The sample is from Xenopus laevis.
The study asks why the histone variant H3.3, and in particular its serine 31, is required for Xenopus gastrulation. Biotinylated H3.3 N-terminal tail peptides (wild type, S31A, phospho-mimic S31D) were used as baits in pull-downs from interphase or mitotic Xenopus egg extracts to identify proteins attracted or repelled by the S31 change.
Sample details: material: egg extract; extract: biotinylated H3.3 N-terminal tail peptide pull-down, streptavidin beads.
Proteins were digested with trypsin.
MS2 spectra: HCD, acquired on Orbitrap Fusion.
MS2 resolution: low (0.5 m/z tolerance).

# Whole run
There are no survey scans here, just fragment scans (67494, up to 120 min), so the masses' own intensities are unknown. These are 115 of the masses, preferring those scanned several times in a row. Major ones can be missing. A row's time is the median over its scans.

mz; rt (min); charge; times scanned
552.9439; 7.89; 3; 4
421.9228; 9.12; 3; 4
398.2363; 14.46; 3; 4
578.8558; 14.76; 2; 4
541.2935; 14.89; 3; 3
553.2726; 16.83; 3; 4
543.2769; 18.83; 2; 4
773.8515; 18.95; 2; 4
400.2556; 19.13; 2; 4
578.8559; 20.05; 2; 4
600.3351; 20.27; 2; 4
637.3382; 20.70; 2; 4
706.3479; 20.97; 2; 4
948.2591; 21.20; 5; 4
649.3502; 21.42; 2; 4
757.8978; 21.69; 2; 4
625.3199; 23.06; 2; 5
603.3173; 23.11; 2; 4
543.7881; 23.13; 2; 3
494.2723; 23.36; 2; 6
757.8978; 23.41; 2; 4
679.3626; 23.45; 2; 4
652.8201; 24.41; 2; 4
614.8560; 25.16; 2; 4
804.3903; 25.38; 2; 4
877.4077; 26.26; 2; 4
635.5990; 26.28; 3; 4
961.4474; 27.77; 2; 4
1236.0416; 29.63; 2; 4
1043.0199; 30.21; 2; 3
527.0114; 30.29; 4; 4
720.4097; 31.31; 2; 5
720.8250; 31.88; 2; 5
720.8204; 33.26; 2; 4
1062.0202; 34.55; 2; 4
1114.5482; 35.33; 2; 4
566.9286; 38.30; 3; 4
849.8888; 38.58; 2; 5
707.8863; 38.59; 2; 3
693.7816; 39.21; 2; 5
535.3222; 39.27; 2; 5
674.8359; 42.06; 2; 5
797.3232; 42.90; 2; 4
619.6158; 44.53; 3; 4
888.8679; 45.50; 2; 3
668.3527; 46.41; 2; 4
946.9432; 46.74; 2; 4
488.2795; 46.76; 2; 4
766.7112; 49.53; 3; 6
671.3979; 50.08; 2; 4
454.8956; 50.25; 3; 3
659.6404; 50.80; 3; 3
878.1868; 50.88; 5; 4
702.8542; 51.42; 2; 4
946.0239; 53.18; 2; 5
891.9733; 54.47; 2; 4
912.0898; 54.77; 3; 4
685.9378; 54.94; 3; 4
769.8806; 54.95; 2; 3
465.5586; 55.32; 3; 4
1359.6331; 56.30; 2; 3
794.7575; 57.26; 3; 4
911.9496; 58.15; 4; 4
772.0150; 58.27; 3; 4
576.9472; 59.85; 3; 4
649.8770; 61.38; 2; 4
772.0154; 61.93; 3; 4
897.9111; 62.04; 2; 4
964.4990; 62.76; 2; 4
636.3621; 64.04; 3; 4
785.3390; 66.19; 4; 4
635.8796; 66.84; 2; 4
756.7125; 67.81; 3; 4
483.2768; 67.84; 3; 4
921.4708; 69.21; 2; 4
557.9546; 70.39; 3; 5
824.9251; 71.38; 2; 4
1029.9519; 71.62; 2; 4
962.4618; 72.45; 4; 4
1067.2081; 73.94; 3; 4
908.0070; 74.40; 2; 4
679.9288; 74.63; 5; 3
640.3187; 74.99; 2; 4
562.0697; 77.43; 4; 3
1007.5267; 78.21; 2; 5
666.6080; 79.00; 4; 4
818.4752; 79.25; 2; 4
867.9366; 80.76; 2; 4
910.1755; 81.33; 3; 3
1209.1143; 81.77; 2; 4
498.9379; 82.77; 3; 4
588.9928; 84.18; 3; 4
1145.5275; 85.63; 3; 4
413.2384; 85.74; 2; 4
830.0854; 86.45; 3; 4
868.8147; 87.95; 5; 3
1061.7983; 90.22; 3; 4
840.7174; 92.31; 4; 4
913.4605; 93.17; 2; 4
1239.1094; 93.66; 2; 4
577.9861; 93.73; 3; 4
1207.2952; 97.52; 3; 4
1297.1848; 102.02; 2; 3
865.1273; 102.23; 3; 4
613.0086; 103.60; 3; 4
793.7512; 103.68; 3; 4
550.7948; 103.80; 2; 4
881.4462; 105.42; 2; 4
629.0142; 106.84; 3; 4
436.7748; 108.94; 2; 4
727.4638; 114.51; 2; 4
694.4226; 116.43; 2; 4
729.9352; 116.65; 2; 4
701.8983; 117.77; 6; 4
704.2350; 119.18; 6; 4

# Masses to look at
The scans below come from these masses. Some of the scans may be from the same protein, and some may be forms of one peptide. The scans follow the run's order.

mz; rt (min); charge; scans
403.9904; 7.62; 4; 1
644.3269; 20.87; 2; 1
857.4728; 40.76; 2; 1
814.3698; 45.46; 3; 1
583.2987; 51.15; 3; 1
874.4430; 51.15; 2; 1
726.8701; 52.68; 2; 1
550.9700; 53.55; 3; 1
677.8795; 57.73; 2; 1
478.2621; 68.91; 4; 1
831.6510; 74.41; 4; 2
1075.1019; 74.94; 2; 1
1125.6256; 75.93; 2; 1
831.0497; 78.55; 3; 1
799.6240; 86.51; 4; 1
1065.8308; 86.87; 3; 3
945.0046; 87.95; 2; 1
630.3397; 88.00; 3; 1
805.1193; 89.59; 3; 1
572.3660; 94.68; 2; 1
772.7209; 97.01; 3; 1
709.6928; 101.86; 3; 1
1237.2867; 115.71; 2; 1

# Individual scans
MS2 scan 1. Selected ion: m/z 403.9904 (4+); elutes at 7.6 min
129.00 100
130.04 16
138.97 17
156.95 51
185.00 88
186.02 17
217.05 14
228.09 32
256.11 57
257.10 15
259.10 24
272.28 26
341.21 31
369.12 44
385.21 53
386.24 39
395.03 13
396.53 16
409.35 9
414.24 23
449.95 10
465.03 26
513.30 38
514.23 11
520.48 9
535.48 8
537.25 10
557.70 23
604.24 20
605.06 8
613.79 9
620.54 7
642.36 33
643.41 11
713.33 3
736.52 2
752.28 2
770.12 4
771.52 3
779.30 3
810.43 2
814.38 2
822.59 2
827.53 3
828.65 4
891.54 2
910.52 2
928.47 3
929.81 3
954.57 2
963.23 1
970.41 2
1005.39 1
Interpreted peaks:
449.95 y(7) 2+
557.70 y(9) 2+ +SE
828.65 b(7)
535.48 b(9) 2+ +LQ
810.43 b(7)-H2O
129.00 y(1)-H2O or b(2) 2+
Candidates:
1. KQIESELLQQLRK	fair, 70%
2. something unlisted	speculative, 30%
Source protein: Small ribosomal subunit protein mS31 (mrps31.S, A0A974DJI7), if the peptide is right

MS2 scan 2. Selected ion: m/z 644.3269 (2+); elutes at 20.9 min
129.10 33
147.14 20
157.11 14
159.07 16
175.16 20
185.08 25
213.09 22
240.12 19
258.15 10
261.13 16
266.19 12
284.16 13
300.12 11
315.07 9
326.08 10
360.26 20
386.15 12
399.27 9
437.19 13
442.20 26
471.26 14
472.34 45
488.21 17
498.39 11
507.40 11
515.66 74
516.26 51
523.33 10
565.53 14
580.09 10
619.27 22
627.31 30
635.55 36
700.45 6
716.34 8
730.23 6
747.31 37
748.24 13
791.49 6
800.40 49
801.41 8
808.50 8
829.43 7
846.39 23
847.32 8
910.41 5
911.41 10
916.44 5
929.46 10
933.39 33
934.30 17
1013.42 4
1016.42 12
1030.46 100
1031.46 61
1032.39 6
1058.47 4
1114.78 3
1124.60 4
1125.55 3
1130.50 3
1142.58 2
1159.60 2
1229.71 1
Interpreted peaks:
175.16 y(1) +R
360.26 y(3) +GQ
488.21 y(4) +Q
619.27 y(5) +M
747.31 y(6) +Q
846.39 y(7) +V
933.39 y(8) +S
1030.46 y(9) +P
515.66 y(9) 2+
565.53 y(10) 2+ +V
159.07 b(2) +AS
258.15 b(3) +V
442.20 b(5) +PS
800.40 b(8) +VQM
157.11 y(1)-H2O
471.26 y(4)-NH3
730.23 y(6)-NH3
829.43 y(7)-NH3
916.44 y(8)-NH3
1013.42 y(9)-NH3
240.12 b(3)-H2O
523.33 b(6)-H2O
910.41 b(9)-H2O
911.41 b(9)-NH3
635.55 prec-H2O 2+
748.24 y(6) isotope
801.41 b(8) isotope
847.32 y(7) isotope
934.30 y(8) isotope
1031.46 y(9) isotope
Candidates:
1. ASVPSVQMQGQR	firm, 99%
Source protein: Uncharacterized protein LOC100158394 isoform X1 (gatad2a.S, A0A8J0U284)

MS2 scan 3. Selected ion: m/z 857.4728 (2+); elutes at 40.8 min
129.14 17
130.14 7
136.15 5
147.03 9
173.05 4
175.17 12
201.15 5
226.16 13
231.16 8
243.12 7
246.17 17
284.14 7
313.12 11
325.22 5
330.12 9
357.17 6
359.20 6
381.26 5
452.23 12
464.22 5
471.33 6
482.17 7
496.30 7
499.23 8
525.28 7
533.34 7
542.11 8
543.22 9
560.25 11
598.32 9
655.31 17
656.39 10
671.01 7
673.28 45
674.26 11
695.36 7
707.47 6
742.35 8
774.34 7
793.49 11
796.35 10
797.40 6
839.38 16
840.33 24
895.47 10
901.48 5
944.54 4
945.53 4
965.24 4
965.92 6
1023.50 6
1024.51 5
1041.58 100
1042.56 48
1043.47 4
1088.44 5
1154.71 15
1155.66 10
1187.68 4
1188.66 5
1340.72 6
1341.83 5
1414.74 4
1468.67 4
Interpreted peaks:
147.03 y(1) +K
246.17 y(2) +V
533.34 y(5) +SAE
774.34 y(7) +LQ
944.54 y(9) +GL
1041.58 y(10) +P
1154.71 y(11) +I
231.16 b(2) +TE
560.25 b(5) +SNK
673.28 b(6) +I
1468.67 b(14)
129.14 y(1)-H2O
357.17 y(3)-H2O
1023.50 y(10)-H2O
542.11 b(5)-H2O
543.22 b(5)-NH3
655.31 b(6)-H2O
742.35 a(7)
674.26 b(6) isotope
1042.56 y(10) isotope
1155.66 y(11) isotope
Candidates:
1. TESNKIPGLLQSAEVK	firm, 99%
Source protein: Uncharacterized protein LOC100158394 isoform X1 (gatad2a.S, A0A8J0U284)

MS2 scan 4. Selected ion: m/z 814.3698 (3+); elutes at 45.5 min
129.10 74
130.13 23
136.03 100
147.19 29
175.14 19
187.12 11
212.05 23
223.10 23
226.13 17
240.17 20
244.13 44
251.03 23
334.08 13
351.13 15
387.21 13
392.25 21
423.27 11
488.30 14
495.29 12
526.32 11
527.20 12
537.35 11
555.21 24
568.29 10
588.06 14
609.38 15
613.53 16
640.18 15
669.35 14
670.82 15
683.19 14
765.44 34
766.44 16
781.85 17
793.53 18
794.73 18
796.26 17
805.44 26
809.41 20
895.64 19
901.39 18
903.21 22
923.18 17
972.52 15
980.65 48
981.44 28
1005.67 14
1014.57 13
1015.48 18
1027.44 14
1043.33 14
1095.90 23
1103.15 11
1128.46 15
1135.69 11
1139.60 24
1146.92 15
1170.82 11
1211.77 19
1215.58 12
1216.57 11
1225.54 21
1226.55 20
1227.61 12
Interpreted peaks:
147.19 y(1) +K
351.13 y(3) +CT
537.35 y(5) +DA
901.39 y(8) +NSY
1014.57 y(9) +I
1128.46 y(10) +N
1225.54 y(11) +P
613.53 y(11) 2+
980.65 y(18) 2+
1095.90 y(20) 2+ +TE
251.03 b(2) +YS
1215.58 b(11)
129.10 y(1)-H2O
683.19 y(6)-NH3
223.10 a(2)
334.08 b(3)-H2O or y(3)-NH3
136.03 imm Y
1216.57 b(11) isotope
1226.55 y(11) isotope
Candidates:
1. YSTEPGHPQFAPNINSYDACTK as its M+1 isotope	firm, 99%
Source protein: Vitellogenin-A1 (LOC108714181, A0A1L8GLM1)

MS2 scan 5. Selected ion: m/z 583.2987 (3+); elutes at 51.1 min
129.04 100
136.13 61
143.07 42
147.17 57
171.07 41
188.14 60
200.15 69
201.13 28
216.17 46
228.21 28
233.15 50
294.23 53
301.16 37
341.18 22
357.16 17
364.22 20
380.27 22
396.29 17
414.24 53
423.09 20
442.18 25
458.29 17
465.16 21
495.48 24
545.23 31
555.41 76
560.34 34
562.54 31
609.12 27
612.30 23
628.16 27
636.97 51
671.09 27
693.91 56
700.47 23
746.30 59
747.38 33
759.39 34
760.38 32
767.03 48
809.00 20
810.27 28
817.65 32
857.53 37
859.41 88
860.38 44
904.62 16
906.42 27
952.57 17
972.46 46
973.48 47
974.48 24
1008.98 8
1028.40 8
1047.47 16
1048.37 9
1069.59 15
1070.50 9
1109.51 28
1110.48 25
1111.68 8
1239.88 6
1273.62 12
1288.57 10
Interpreted peaks:
147.17 y(1) +K
294.23 y(2) +F
560.34 y(4) +HE
746.30 y(6) +GE
859.41 y(7) +I
972.46 y(8) +I
1109.51 y(9) +H
555.41 y(9) 2+
636.97 y(10) 2+ +Y
767.03 y(12) 2+ +FL
817.65 y(13) 2+ +T
216.17 b(2) +NT
458.29 b(4)-H2O
759.39 b(6)-NH3
188.14 a(2)
136.13 imm Y
747.38 y(6) isotope
860.38 y(7) isotope
1110.48 y(9) isotope
Candidates:
1. NTFLYHIIGEHEFK	firm, 99%
Source protein: Vitellogenin-A1 (LOC108714181, A0A1L8GLM1)

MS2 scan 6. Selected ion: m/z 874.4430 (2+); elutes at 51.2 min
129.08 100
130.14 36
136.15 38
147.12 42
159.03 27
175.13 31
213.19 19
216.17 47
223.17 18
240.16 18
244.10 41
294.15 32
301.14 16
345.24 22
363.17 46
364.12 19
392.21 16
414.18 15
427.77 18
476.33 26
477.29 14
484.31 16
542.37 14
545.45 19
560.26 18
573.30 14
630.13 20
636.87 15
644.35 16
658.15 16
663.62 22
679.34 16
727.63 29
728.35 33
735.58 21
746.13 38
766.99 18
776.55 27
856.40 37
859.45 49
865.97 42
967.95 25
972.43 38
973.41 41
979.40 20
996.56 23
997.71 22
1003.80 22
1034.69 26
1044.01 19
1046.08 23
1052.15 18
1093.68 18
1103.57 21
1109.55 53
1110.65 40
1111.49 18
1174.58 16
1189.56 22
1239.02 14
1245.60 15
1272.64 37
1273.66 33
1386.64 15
Same neutral mass as scan 5, in a different charge state and at about the same time. Shared peaks include that scan's y(1), y(2), y(4), y(7), y(8), y(9), y(10) 2+ and y(12) 2+.
Interpreted peaks:
147.12 y(1) +K
294.15 y(2) +F
560.26 y(4) +HE
859.45 y(7) +IGE
972.43 y(8) +I
1109.55 y(9) +H
1272.64 y(10) +Y
636.87 y(10) 2+
766.99 y(12) 2+ +FL
216.17 b(2) +NT
363.17 b(3) +F
476.33 b(4) +L
129.08 y(1)-H2O
345.24 b(3)-H2O
728.35 y(6)-H2O or b(12) 2+
136.15 imm Y
1110.65 y(9) isotope
1273.66 y(10) isotope
Candidates:
1. NTFLYHIIGEHEFK	firm, 99%
Source protein: Vitellogenin-A1 (LOC108714181, A0A1L8GLM1)

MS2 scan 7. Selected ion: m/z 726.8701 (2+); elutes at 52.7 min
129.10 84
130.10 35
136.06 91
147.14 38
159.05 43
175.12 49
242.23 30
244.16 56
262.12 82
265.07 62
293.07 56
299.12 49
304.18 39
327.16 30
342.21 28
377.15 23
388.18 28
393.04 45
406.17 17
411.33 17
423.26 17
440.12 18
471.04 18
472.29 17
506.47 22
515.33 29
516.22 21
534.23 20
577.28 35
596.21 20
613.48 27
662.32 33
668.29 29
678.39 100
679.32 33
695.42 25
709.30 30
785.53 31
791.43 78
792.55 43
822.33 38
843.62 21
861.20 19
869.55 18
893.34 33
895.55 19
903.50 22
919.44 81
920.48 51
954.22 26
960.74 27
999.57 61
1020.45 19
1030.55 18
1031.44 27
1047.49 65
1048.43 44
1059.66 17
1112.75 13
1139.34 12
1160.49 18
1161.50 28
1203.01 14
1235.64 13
Interpreted peaks:
175.12 y(1) +R
262.12 y(2) +S
377.15 y(3) +D
577.28 y(5) +SI
678.39 y(6) +T
791.43 y(7) +I
919.44 y(8) +Q
1047.49 y(9) +Q
1160.49 y(10) +L
293.07 b(2) +EY
406.17 b(3) +L
534.23 b(4) +Q
662.32 b(5) +Q
1030.55 y(9)-NH3
515.33 y(9)-H2O 2+
388.18 b(3)-H2O
265.07 a(2)
136.06 imm Y
679.32 y(6) isotope
792.55 y(7) isotope
920.48 y(8) isotope
1048.43 y(9) isotope
Candidates:
1. EYLQQITSIDSR	firm, 99%
Source protein: Endoplasmic reticulum metallopeptidase 1 (ermp1, Q0VGW4)

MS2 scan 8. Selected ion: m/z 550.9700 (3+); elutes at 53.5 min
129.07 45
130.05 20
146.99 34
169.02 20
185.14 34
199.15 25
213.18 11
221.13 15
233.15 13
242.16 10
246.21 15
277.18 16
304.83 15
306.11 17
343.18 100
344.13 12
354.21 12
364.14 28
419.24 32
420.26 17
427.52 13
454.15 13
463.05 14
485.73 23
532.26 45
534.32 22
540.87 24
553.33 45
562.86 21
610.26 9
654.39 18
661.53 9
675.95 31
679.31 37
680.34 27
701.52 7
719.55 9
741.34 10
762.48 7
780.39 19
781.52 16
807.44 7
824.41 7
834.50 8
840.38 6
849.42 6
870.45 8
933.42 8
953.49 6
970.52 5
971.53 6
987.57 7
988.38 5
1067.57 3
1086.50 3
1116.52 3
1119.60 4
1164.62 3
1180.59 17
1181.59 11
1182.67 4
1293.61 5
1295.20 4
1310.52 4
Interpreted peaks:
306.11 y(2) +MR
419.24 y(3) +L
532.26 y(4) +L
679.31 y(5) +F
780.39 y(6) +T
1180.59 y(10)
719.55 y(12) 2+ +KE
213.18 b(2) +VL
654.39 b(6)
741.34 b(7) +S
870.45 b(8) +E
971.53 b(9) +T
762.48 y(6)-H2O
953.49 b(9)-H2O
185.14 a(2)
1181.59 y(10) isotope
Candidates:
1. VLKEPSSETFLLMR as its M+1 isotope	firm, 99%
Source protein: a variant or close relative of Uncharacterized protein LOC100158394 isoform X1 (gatad2a.S, A0A8J0U284)

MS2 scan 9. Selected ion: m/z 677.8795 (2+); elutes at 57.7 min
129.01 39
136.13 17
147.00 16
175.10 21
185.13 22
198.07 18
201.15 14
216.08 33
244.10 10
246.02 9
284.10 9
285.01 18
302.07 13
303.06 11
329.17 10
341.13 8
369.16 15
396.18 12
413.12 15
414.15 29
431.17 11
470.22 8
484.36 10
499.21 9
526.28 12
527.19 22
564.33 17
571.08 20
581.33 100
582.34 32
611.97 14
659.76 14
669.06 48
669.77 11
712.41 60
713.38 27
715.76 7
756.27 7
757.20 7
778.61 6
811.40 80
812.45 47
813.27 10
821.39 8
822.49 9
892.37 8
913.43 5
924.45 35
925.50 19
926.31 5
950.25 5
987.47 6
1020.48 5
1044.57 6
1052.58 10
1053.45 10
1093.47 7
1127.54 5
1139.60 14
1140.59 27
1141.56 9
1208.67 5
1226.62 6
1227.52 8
Interpreted peaks:
175.10 y(1) +R
484.36 y(4) +PLV
581.33 y(5) +P
712.41 y(6) +M
811.40 y(7) +V
924.45 y(8) +I
1052.58 y(9) +Q
1139.60 y(10) +S
1226.62 y(11) +S
216.08 b(2) +QS
303.06 b(3) +S
431.17 b(4) +Q
369.16 y(3)-H2O
564.33 y(5)-NH3
1208.67 y(11)-H2O
198.07 b(2)-H2O
285.01 b(3)-H2O
413.12 b(4)-H2O
414.15 b(4)-NH3
526.28 b(5)-H2O
527.19 b(5)-NH3
756.27 b(7)-H2O
669.06 prec-H2O 2+
582.34 y(5) isotope
713.38 y(6) isotope
812.45 y(7) isotope
925.50 y(8) isotope
Candidates:
1. QSSQIVMPPLVR	firm, 99%
Source protein: a variant or close relative of Uncharacterized protein LOC100158394 isoform X1 (gatad2a.S, A0A8J0U284)

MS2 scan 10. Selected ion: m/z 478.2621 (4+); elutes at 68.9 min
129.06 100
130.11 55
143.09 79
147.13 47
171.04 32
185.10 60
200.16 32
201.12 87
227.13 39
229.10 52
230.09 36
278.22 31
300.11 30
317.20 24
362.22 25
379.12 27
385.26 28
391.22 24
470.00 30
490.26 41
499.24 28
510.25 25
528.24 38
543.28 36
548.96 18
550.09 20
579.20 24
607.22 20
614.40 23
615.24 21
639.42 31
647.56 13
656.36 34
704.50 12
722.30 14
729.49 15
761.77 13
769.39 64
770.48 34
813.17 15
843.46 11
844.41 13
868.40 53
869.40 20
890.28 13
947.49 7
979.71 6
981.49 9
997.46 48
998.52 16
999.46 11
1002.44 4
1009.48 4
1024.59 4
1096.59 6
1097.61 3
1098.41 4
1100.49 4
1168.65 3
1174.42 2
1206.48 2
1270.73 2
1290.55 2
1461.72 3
Interpreted peaks:
147.13 y(1) +K
278.22 y(2) +M
391.22 y(3) +L
528.24 y(4) +H
656.36 y(5) +Q
769.39 y(6) +L
385.26 y(6) 2+
868.40 y(7) +V
997.46 y(8) +E
499.24 y(8) 2+
1096.59 y(9) +V
548.96 y(9) 2+
317.20 b(3) +TKS
543.28 b(5) +PE
614.40 b(6) +A
129.06 y(1)-H2O
510.25 y(4)-H2O
300.11 b(3)-NH3
1024.59 b(10)-NH3
770.48 y(6) isotope
869.40 y(7) isotope
998.52 y(8) isotope
1097.61 y(9) isotope
Candidates:
1. TKSPEAQAVEVLQHLMK as its M+1 isotope	firm, 99%
Source protein: Vitellogenin-A1 (LOC108714181, A0A1L8GLM1)

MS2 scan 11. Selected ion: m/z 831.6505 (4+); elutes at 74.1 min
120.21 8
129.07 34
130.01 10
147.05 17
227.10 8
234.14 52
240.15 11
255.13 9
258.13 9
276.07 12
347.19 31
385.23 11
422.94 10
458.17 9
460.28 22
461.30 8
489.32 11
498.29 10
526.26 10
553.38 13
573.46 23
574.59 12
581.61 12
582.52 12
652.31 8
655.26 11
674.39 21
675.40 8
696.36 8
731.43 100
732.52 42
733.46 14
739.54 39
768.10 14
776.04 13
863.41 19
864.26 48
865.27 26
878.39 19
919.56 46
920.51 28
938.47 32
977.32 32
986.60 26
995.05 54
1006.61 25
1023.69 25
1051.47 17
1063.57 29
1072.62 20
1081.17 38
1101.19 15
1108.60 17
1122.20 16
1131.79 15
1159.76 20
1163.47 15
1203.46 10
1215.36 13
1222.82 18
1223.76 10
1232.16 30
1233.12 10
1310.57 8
Interpreted peaks:
147.05 y(1) +K
234.14 y(2) +S
347.19 y(3) +I
460.28 y(4) +L
573.46 y(5) +L
674.39 y(6) +T
731.43 y(7) +G
919.56 y(9) +GM
1006.61 y(10) +S
1063.57 y(11) +G
258.13 b(2) +KE
864.26 b(8)
977.32 b(9) +L
489.32 b(9) 2+
553.38 b(10) 2+ +Q
581.61 b(11) 2+ +G
655.26 b(12) 2+ +F
776.04 b(14) 2+ +QL
938.47 b(17) 2+ +THS
995.05 b(18) 2+ +L
1023.69 b(19) 2+ +G
1159.76 b(23) 2+
1203.46 b(24) 2+ +S
129.07 y(1)-H2O
1101.19 y(23)-H2O 2+
240.15 b(2)-H2O
526.26 b(5)-NH3
1122.20 b(22)-H2O 2+
120.21 imm F
461.30 y(4) isotope
675.40 y(6) isotope
732.52 y(7) isotope
865.27 b(8) isotope
920.51 y(9) isotope
Candidates:
1. KESE[Dehydrated]SCDCLQGFQLTHSLGGGTGSGMGTLLISK	speculative, 15%
2. KESESCD[Dehydrated]CLQGFQLTHSLGGGTGSGMGTLLISK	speculative, 15%
3. KESES[Dehydrated]CDCLQGFQLTHSLGGGTGSGMGTLLISK	speculative, 15%
4. KES[Dehydrated]ESCDCLQGFQLTHSLGGGTGSGMGTLLISK	speculative, 15%
5. something unlisted	tentative, 40%
Source protein: Tubulin beta-2 chain (tubb2, P13602), if the peptide is right

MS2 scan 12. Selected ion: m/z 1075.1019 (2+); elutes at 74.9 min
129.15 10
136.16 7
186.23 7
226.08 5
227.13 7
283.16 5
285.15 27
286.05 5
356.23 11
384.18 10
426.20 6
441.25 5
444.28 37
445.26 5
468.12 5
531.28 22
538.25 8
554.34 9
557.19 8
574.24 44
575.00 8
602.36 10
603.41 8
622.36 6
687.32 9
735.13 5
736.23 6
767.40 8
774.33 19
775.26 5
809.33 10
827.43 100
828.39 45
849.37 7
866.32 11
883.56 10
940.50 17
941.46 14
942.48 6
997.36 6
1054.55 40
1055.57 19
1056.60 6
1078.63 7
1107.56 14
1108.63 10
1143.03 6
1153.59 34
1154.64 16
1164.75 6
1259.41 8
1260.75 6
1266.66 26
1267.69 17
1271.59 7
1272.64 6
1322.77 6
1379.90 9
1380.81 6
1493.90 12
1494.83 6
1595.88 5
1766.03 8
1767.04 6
Interpreted peaks:
444.28 y(4)
531.28 y(5) +S
602.36 y(6) +A
827.43 y(8) +PQ
940.50 y(9) +I
1054.55 y(10) +N
1153.59 y(11) +V
1266.66 y(12) +L
1379.90 y(13) +L
1493.90 y(14) +N
1766.03 y(17) +GNT
285.15 b(3) +VAN
384.18 b(4) +V
441.25 b(5) +G
1322.77 b(13)
129.15 y(1)-H2O
426.20 y(4)-H2O
809.33 y(8)-H2O
538.25 b(6)-NH3
866.32 b(9)-NH3
1078.63 b(11)-NH3
356.23 a(4)
883.56 b(9) or y(17) 2+
445.26 y(4) isotope
828.39 y(8) isotope
1055.57 y(10) isotope
1154.64 y(11) isotope
1267.69 y(12) isotope
1380.81 y(13) isotope
1494.83 y(14) isotope
1767.04 y(17) isotope
Candidates:
1. VANVGNTNLLVNIPQASPSLK	firm, 99%
Source protein: a variant or close relative of Uncharacterized protein LOC100158394 isoform X1 (gatad2a.S, A0A8J0U284)

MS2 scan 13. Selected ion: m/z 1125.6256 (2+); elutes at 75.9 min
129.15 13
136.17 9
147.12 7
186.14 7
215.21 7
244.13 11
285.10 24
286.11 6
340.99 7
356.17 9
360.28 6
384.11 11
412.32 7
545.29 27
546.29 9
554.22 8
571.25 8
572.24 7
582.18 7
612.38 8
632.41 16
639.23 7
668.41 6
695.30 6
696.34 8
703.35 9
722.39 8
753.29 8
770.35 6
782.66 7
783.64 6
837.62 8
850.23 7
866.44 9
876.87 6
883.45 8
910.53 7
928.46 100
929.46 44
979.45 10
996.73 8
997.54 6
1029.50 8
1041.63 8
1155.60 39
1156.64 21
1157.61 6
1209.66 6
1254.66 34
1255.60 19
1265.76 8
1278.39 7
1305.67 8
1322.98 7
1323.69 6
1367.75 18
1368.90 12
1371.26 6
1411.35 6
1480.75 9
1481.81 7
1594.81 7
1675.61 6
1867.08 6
Interpreted peaks:
147.12 y(1) +K
545.29 y(5)
632.41 y(6) +S
703.35 y(7) +A
928.46 y(9) +PQ
1041.63 y(10) +I
1155.60 y(11) +N
1254.66 y(12) +V
1367.75 y(13) +L
1480.75 y(14) +L
1594.81 y(15) +N
1867.08 y(18) +GNT
285.10 b(3) +VAN
384.11 b(4) +V
770.35 b(8)
883.45 b(9) +L
1209.66 b(12) +LVN
129.15 y(1)-H2O
910.53 y(9)-H2O
639.23 b(7)-NH3
753.29 b(8)-NH3
866.44 b(9)-NH3
979.45 b(10)-NH3
1305.67 b(13)-NH3
356.17 a(4)
546.29 y(5) isotope
929.46 y(9) isotope
1156.64 y(11) isotope
1255.60 y(12) isotope
1368.90 y(13) isotope
1481.81 y(14) isotope
Candidates:
1. VANVGNTNLLVNIPQASPTSLK	firm, 99%
Source protein: Uncharacterized protein LOC100158394 isoform X1 (gatad2a.S, A0A8J0U284)

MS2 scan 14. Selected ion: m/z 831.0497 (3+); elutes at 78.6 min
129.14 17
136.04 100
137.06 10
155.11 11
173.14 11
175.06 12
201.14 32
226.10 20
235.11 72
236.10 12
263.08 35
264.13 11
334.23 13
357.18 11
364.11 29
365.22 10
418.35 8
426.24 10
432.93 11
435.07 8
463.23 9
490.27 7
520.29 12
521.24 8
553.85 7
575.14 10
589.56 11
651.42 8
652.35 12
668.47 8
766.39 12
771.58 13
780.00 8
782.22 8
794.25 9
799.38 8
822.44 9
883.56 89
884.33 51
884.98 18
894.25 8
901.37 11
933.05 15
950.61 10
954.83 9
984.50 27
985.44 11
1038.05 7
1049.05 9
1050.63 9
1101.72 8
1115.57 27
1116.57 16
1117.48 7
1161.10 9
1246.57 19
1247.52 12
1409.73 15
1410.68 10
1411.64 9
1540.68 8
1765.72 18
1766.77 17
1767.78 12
Interpreted peaks:
175.06 y(1) +R
652.35 y(5)
984.50 y(8) +GFQ
1115.57 y(9) +M
1246.57 y(10) +M
1409.73 y(11) +Y
1540.68 y(12) +M
1765.72 y(15) +PGA
883.56 y(15) 2+
589.56 y(15) 3+
933.05 y(16) 2+ +V
263.08 b(2) +YV
334.23 b(3) +A
463.23 b(4) +E
822.44 b(7) +YVP
950.61 b(9) +GA
782.22 b(14) 2+
235.11 a(2)
136.04 imm Y
985.44 y(8) isotope
1116.57 y(9) isotope
1247.52 y(10) isotope
1410.68 y(11) isotope
1766.77 y(15) isotope
Candidates:
1. YVAEYVPGAMYMMGFQGEYKR as its M+1 isotope	firm, 99%
Source protein: Vitellogenin-A1 (LOC108714181, A0A1L8GLM1)

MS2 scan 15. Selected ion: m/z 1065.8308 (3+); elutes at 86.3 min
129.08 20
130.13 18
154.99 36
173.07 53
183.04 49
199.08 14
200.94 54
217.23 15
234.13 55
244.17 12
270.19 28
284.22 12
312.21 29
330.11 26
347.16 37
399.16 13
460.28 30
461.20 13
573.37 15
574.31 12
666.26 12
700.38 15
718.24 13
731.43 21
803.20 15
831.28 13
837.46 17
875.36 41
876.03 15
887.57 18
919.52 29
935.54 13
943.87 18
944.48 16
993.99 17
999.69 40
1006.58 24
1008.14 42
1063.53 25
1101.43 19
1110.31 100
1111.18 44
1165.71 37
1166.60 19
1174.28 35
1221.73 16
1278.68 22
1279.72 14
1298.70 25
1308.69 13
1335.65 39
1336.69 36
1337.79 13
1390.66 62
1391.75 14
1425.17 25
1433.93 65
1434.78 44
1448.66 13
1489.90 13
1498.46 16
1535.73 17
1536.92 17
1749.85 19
Interpreted peaks:
234.13 y(2) +SK
347.16 y(3) +I
460.28 y(4) +L
573.37 y(5) +L
731.43 y(7) +GT
919.52 y(9) +GM
1006.58 y(10) +S
1063.53 y(11) +G
1278.68 y(14) +GGT
1335.65 y(15) +G
1448.66 y(16) +L
1535.73 y(17) +S
887.57 y(19) 2+ +TH
943.87 y(20) 2+ +L
1008.14 y(21) 2+ +Q
1110.31 y(23) 2+ +GF
1174.28 y(24) 2+ +Q
993.99 y(30) 3+
1425.17 b(29) 2+
129.08 y(1)-H2O
330.11 y(3)-NH3
199.08 b(2)-H2O
718.24 b(7)-H2O
831.28 b(8)-H2O or b(15) 2+
1221.73 y(13) or y(25)-H2O 2+
1279.72 y(14) isotope
1336.69 y(15) isotope
1536.92 y(17) isotope
Candidates:
1. ESE[Dehydrated]SCDCLQGFQLTHSLGGGTGSGMGTLLISK	speculative, 35%
2. E[Dehydrated]SESCDCLQGFQLTHSLGGGTGSGMGTLLISK	speculative, 20%
3. ESESCD[Dehydrated]CLQGFQLTHSLGGGTGSGMGTLLISK	speculative, 15%
4. ES[Dehydrated]ESCDCLQGFQLTHSLGGGTGSGMGTLLISK	speculative, 10%
5. something unlisted	speculative, 20%
Source protein: Tubulin beta-2 chain (tubb2, P13602), if the peptide is right

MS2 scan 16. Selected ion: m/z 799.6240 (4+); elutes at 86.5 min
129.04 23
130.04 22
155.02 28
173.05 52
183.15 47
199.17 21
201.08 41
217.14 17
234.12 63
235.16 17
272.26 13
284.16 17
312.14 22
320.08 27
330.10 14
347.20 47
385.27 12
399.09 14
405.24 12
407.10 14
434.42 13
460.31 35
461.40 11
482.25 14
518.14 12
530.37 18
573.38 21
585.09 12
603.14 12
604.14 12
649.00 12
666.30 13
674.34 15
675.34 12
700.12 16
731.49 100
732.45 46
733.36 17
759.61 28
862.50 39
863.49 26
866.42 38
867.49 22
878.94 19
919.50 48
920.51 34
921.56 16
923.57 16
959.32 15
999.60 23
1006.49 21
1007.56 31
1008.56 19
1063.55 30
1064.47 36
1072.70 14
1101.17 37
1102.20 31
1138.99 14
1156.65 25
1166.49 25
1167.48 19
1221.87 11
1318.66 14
Interpreted peaks:
234.12 y(2) +SK
347.20 y(3) +I
460.31 y(4) +L
573.38 y(5) +L
674.34 y(6) +T
731.49 y(7) +G
862.50 y(8) +M
919.50 y(9) +G
1006.49 y(10) +S
1063.55 y(11) +G
878.94 y(19) 2+
1072.70 y(22) 2+ +FQL
1101.17 y(23) 2+ +G
1221.87 y(25) 2+ +LQ
959.32 b(18) 2+
1138.99 b(23) 2+
129.04 y(1)-H2O
1318.66 y(15)-NH3
518.14 b(5)-H2O
1007.56 b(20)-H2O 2+
217.14 b(2) or y(2)-NH3
461.40 y(4) isotope
732.45 y(7) isotope
863.49 y(8) isotope
920.51 y(9) isotope
Candidates:
1. ESESCDCLQGFQLT[Dehydrated]HSLGGGTGSGMGTLLISK	speculative, 35%
2. ESESCDCLQGFQLTHSLGGGT[Dehydrated]GSGMGTLLISK	speculative, 25%
3. ESESCDCLQGFQLTHS[Dehydrated]LGGGTGSGMGTLLISK	speculative, 25%
4. something unlisted	speculative, 15%
Source protein: Tubulin beta-2 chain (tubb2, P13602)

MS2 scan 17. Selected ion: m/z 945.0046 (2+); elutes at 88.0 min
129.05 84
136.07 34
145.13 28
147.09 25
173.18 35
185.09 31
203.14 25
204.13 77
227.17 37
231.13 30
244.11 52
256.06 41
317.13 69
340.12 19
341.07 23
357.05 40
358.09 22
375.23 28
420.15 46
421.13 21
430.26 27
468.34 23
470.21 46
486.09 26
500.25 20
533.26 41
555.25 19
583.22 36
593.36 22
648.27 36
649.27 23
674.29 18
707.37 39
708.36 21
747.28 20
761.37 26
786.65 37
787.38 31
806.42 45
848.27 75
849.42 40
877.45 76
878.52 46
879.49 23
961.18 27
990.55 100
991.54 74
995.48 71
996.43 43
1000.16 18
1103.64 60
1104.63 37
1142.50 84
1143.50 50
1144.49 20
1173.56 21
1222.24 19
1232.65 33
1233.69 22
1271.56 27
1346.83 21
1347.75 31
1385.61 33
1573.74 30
Interpreted peaks:
147.09 y(1) +K
204.13 y(2) +G
430.26 y(4) +LL
593.36 y(5) +Y
707.37 y(6) +N
806.42 y(7) +V
877.45 y(8) +A
990.55 y(9) +I
1103.64 y(10) +I
1232.65 y(11) +E
1346.83 y(12) +N
787.38 y(14) 2+ +PE
173.18 b(2) +TA
129.05 y(1)-H2O
145.13 a(2)
317.13 b(4) or y(3)
136.07 imm Y
708.36 y(6) isotope
878.52 y(8) isotope
991.54 y(9) isotope
1104.63 y(10) isotope
1233.69 y(11) isotope
Candidates:
1. TAGSPENEIIAVNYLLGK	firm, 99%
Source protein: Endoplasmic reticulum metallopeptidase 1 (ermp1, Q0VGW4)

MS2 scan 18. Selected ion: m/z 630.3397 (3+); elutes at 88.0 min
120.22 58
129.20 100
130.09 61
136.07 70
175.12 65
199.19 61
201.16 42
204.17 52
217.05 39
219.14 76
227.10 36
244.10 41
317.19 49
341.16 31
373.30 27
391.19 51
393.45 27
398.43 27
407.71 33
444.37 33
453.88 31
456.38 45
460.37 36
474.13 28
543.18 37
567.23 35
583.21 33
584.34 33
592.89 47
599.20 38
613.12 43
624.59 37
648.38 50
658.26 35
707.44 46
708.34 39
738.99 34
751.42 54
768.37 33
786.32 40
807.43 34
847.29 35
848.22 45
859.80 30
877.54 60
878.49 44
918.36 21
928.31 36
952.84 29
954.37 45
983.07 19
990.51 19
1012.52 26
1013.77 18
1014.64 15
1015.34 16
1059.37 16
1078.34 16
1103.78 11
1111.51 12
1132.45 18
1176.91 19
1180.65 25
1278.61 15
The same neutral mass as scan 17, at another charge and at about the same time. The peaks in common include scan 17's y(2), y(6), y(8), y(9) and y(10).
Interpreted peaks:
204.17 y(2) +GK
707.44 y(6)
877.54 y(8) +AV
990.51 y(9) +I
1103.78 y(10) +I
543.18 b(6)
786.32 b(8) +NE
1012.52 b(10) +II
768.37 b(8)-H2O
1278.61 b(13)-H2O
317.19 b(4) or y(3)
624.59 prec-H2O 3+
136.07 imm Y
Candidates:
1. TAGSPENEIIAVNYLLGK	good, 90%
Source protein: Endoplasmic reticulum metallopeptidase 1 (ermp1, Q0VGW4)

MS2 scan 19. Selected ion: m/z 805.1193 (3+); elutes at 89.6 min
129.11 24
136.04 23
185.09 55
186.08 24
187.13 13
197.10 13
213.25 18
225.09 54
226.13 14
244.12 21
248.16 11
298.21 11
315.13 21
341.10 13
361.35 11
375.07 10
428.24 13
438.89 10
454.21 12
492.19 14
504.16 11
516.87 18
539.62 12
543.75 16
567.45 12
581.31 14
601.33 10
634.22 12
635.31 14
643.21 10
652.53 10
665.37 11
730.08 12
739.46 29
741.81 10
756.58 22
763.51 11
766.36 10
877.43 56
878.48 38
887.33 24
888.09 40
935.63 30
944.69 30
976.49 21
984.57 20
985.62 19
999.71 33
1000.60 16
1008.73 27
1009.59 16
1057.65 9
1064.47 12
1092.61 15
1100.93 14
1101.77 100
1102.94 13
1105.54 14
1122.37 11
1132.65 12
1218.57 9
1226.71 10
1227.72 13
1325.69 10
Interpreted peaks:
756.58 y(6)
984.57 y(8) +EV
1226.71 y(10) +NK
1325.69 y(11) +V
1008.73 y(17) 2+
213.25 b(2) +VL
739.46 y(6)-NH3
999.71 y(17)-H2O 2+
185.09 a(2)
877.43 b(16)-H2O 2+ or b(16)-NH3 2+
Candidates:
1. VLGQEIAFTEVNKEVIQNIIR	good, 90%
Source protein: Vitellogenin-A1 (LOC108714181, A0A1L8GLM1)

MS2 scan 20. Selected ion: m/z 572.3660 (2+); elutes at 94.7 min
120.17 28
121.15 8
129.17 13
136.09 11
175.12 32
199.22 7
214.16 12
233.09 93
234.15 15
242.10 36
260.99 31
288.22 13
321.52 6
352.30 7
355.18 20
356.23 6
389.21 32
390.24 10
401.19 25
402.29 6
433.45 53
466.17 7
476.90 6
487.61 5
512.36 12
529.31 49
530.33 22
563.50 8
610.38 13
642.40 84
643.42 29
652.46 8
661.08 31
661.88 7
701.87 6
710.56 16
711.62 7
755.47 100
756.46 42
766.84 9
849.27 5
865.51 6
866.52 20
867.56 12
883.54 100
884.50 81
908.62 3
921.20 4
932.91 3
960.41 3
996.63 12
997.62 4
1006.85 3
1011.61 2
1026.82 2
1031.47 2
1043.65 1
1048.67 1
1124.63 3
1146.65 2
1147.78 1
Interpreted peaks:
175.12 y(1) +R
288.22 y(2) +L
401.19 y(3) +L
529.31 y(4) +Q
642.40 y(5) +I
755.47 y(6) +L
883.54 y(7) +Q
996.63 y(8) +L
260.99 b(2) +FL
389.21 b(3) +Q
512.36 y(4)-NH3
865.51 y(7)-H2O
866.52 y(7)-NH3
233.09 a(2)
563.50 prec-H2O 2+
390.24 b(3) isotope
402.29 y(3) isotope
530.33 y(4) isotope
643.42 y(5) isotope
756.46 y(6) isotope
867.56 y(7)-NH3 isotope
997.62 y(8) isotope
Candidates:
1. FLQLIQLLR	firm, 99%
Source protein: Vitellogenin-A1 (LOC108714181, A0A1L8GLM1)

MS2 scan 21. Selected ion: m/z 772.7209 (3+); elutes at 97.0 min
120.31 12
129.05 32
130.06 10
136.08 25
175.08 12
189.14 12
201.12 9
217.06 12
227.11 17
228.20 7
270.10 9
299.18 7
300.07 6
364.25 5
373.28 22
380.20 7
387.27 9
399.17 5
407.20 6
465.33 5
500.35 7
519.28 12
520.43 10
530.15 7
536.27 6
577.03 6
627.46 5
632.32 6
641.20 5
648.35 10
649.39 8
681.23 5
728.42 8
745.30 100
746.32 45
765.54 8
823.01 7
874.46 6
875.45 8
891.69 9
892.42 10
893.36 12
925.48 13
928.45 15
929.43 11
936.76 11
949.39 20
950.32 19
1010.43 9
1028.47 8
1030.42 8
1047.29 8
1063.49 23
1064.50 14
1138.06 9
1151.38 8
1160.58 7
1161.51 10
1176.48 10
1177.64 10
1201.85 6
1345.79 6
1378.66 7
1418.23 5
Interpreted peaks:
175.08 y(1) +R
519.28 y(5)
648.35 y(6) +E
745.30 y(7) +P
373.28 y(7) 2+
892.42 y(8) +F
949.39 y(9) +G
1063.49 y(10) +N
1176.48 y(11) +L
189.14 b(2) +TS
928.45 b(8)
627.46 b(11) 2+ +VIL
874.46 y(8)-H2O
875.45 y(8)-NH3
270.10 b(3)-H2O
1010.43 b(9)-NH3
728.42 b(6) or y(7)-NH3
136.08 imm Y
746.32 y(7) isotope
Candidates:
1. TSVYNYEAVILNGFPESGLSR	firm, 99%
Source protein: Vitellogenin-A1 (LOC108714181, A0A1L8GLM1)

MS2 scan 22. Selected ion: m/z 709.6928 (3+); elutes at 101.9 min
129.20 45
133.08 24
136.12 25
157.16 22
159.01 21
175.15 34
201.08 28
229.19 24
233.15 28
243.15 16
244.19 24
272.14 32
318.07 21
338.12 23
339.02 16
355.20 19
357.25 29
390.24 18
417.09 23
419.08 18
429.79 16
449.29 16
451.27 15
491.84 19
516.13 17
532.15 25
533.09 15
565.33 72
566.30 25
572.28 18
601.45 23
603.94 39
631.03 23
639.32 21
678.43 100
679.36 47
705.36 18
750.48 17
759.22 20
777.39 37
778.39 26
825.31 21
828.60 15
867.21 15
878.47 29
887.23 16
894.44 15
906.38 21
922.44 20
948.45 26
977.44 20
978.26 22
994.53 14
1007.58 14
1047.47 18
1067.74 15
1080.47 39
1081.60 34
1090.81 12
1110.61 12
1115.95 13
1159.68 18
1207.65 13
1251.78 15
Interpreted peaks:
175.15 y(1) +R
338.12 y(2) +Y
451.27 y(3) +I
565.33 y(4) +N
678.43 y(5) +L
777.39 y(6) +V
878.47 y(7) +T
1080.47 y(9) +SD
705.36 y(12) 2+ +DDV
272.14 b(3) +VGD
948.45 b(9)
1047.47 b(10) +V
129.20 a(2)
244.19 a(3)
357.25 a(4)
157.16 b(2) or y(1)-H2O
136.12 imm Y
566.30 y(4) isotope
679.36 y(5) isotope
Candidates:
1. VGDIFVSDDVSDTVLNIYR	firm, 99%
Source protein: Vitellogenin-A1 (LOC108714181, A0A1L8GLM1)

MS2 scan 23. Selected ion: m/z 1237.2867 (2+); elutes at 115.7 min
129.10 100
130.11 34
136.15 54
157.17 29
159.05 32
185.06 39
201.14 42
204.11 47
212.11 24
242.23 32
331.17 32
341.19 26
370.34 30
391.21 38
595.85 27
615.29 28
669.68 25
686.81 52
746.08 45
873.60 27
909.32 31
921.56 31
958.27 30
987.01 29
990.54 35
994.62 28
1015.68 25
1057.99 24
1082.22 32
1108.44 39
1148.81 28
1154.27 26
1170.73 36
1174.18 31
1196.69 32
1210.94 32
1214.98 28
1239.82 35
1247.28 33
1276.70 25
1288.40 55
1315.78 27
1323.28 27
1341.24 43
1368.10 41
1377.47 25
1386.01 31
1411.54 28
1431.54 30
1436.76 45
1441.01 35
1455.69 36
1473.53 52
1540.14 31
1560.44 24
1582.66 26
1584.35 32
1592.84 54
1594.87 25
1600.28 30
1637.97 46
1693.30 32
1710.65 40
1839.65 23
Interpreted peaks: -
Candidates: none found

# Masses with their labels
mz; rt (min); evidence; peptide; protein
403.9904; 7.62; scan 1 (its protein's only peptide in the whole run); KQIESELLQQLRK (uncertain); mrps31.S, if the peptide is right (rests on one peptide)
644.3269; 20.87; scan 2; ASVPSVQMQGQR; gatad2a.S
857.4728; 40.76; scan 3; TESNKIPGLLQSAEVK; gatad2a.S
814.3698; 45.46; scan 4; YSTEPGHPQFAPNINSYDACTK as its M+1 isotope; Vitellogenin-A1 (A0A1L8GLM1)
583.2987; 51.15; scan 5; NTFLYHIIGEHEFK; Vitellogenin-A1 (A0A1L8GLM1)
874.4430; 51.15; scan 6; NTFLYHIIGEHEFK; Vitellogenin-A1 (A0A1L8GLM1)
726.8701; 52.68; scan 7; EYLQQITSIDSR; ermp1
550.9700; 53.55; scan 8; VLKEPSSETFLLMR as its M+1 isotope; a variant or close relative of gatad2a.S
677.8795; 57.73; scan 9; QSSQIVMPPLVR; a variant or close relative of gatad2a.S
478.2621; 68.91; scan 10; TKSPEAQAVEVLQHLMK as its M+1 isotope; Vitellogenin-A1 (A0A1L8GLM1)
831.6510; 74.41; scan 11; KESE[Dehydrated]SCDCLQGFQLTHSLGGGTGSGMGTLLISK (only a guess); tubb2, if the peptide is right
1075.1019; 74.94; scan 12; VANVGNTNLLVNIPQASPSLK; a variant or close relative of gatad2a.S
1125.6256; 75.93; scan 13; VANVGNTNLLVNIPQASPTSLK; gatad2a.S
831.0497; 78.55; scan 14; YVAEYVPGAMYMMGFQGEYKR as its M+1 isotope; Vitellogenin-A1 (A0A1L8GLM1)
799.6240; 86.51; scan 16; ESESCDCLQGFQLT[Dehydrated]HSLGGGTGSGMGTLLISK (site uncertain); tubb2
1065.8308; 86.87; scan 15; ESE[Dehydrated]SCDCLQGFQLTHSLGGGTGSGMGTLLISK (only a guess); tubb2, if the peptide is right
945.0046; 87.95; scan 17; TAGSPENEIIAVNYLLGK; ermp1
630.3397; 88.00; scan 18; TAGSPENEIIAVNYLLGK; ermp1
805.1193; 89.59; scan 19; VLGQEIAFTEVNKEVIQNIIR; Vitellogenin-A1 (A0A1L8GLM1)
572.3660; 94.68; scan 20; FLQLIQLLR; Vitellogenin-A1 (A0A1L8GLM1)
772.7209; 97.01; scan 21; TSVYNYEAVILNGFPESGLSR; Vitellogenin-A1 (A0A1L8GLM1)
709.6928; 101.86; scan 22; VGDIFVSDDVSDTVLNIYR; Vitellogenin-A1 (A0A1L8GLM1)
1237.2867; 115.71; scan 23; unknown; -

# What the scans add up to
- Scans 2, 3, 8, 9, 12 and 13: 6 peptides of Uncharacterized protein LOC100158394 isoform X1 (gatad2a.S, A0A8J0U284) or of its close relatives.
- Scans 4, 5, 6, 10, 14, 19, 20, 21 and 22: 8 peptides of Vitellogenin-A1 (LOC108714181, A0A1L8GLM1). These scans cover residues 29-49, 116-134, 303-319, 333-341, 735-755, 972-993, 1015-1028 and 1455-1475 of its 1816 residues.
- Scans 7, 17 and 18: 2 peptides of Endoplasmic reticulum metallopeptidase 1 (ermp1, Q0VGW4). These scans cover residues 87-116 of its 876 residues.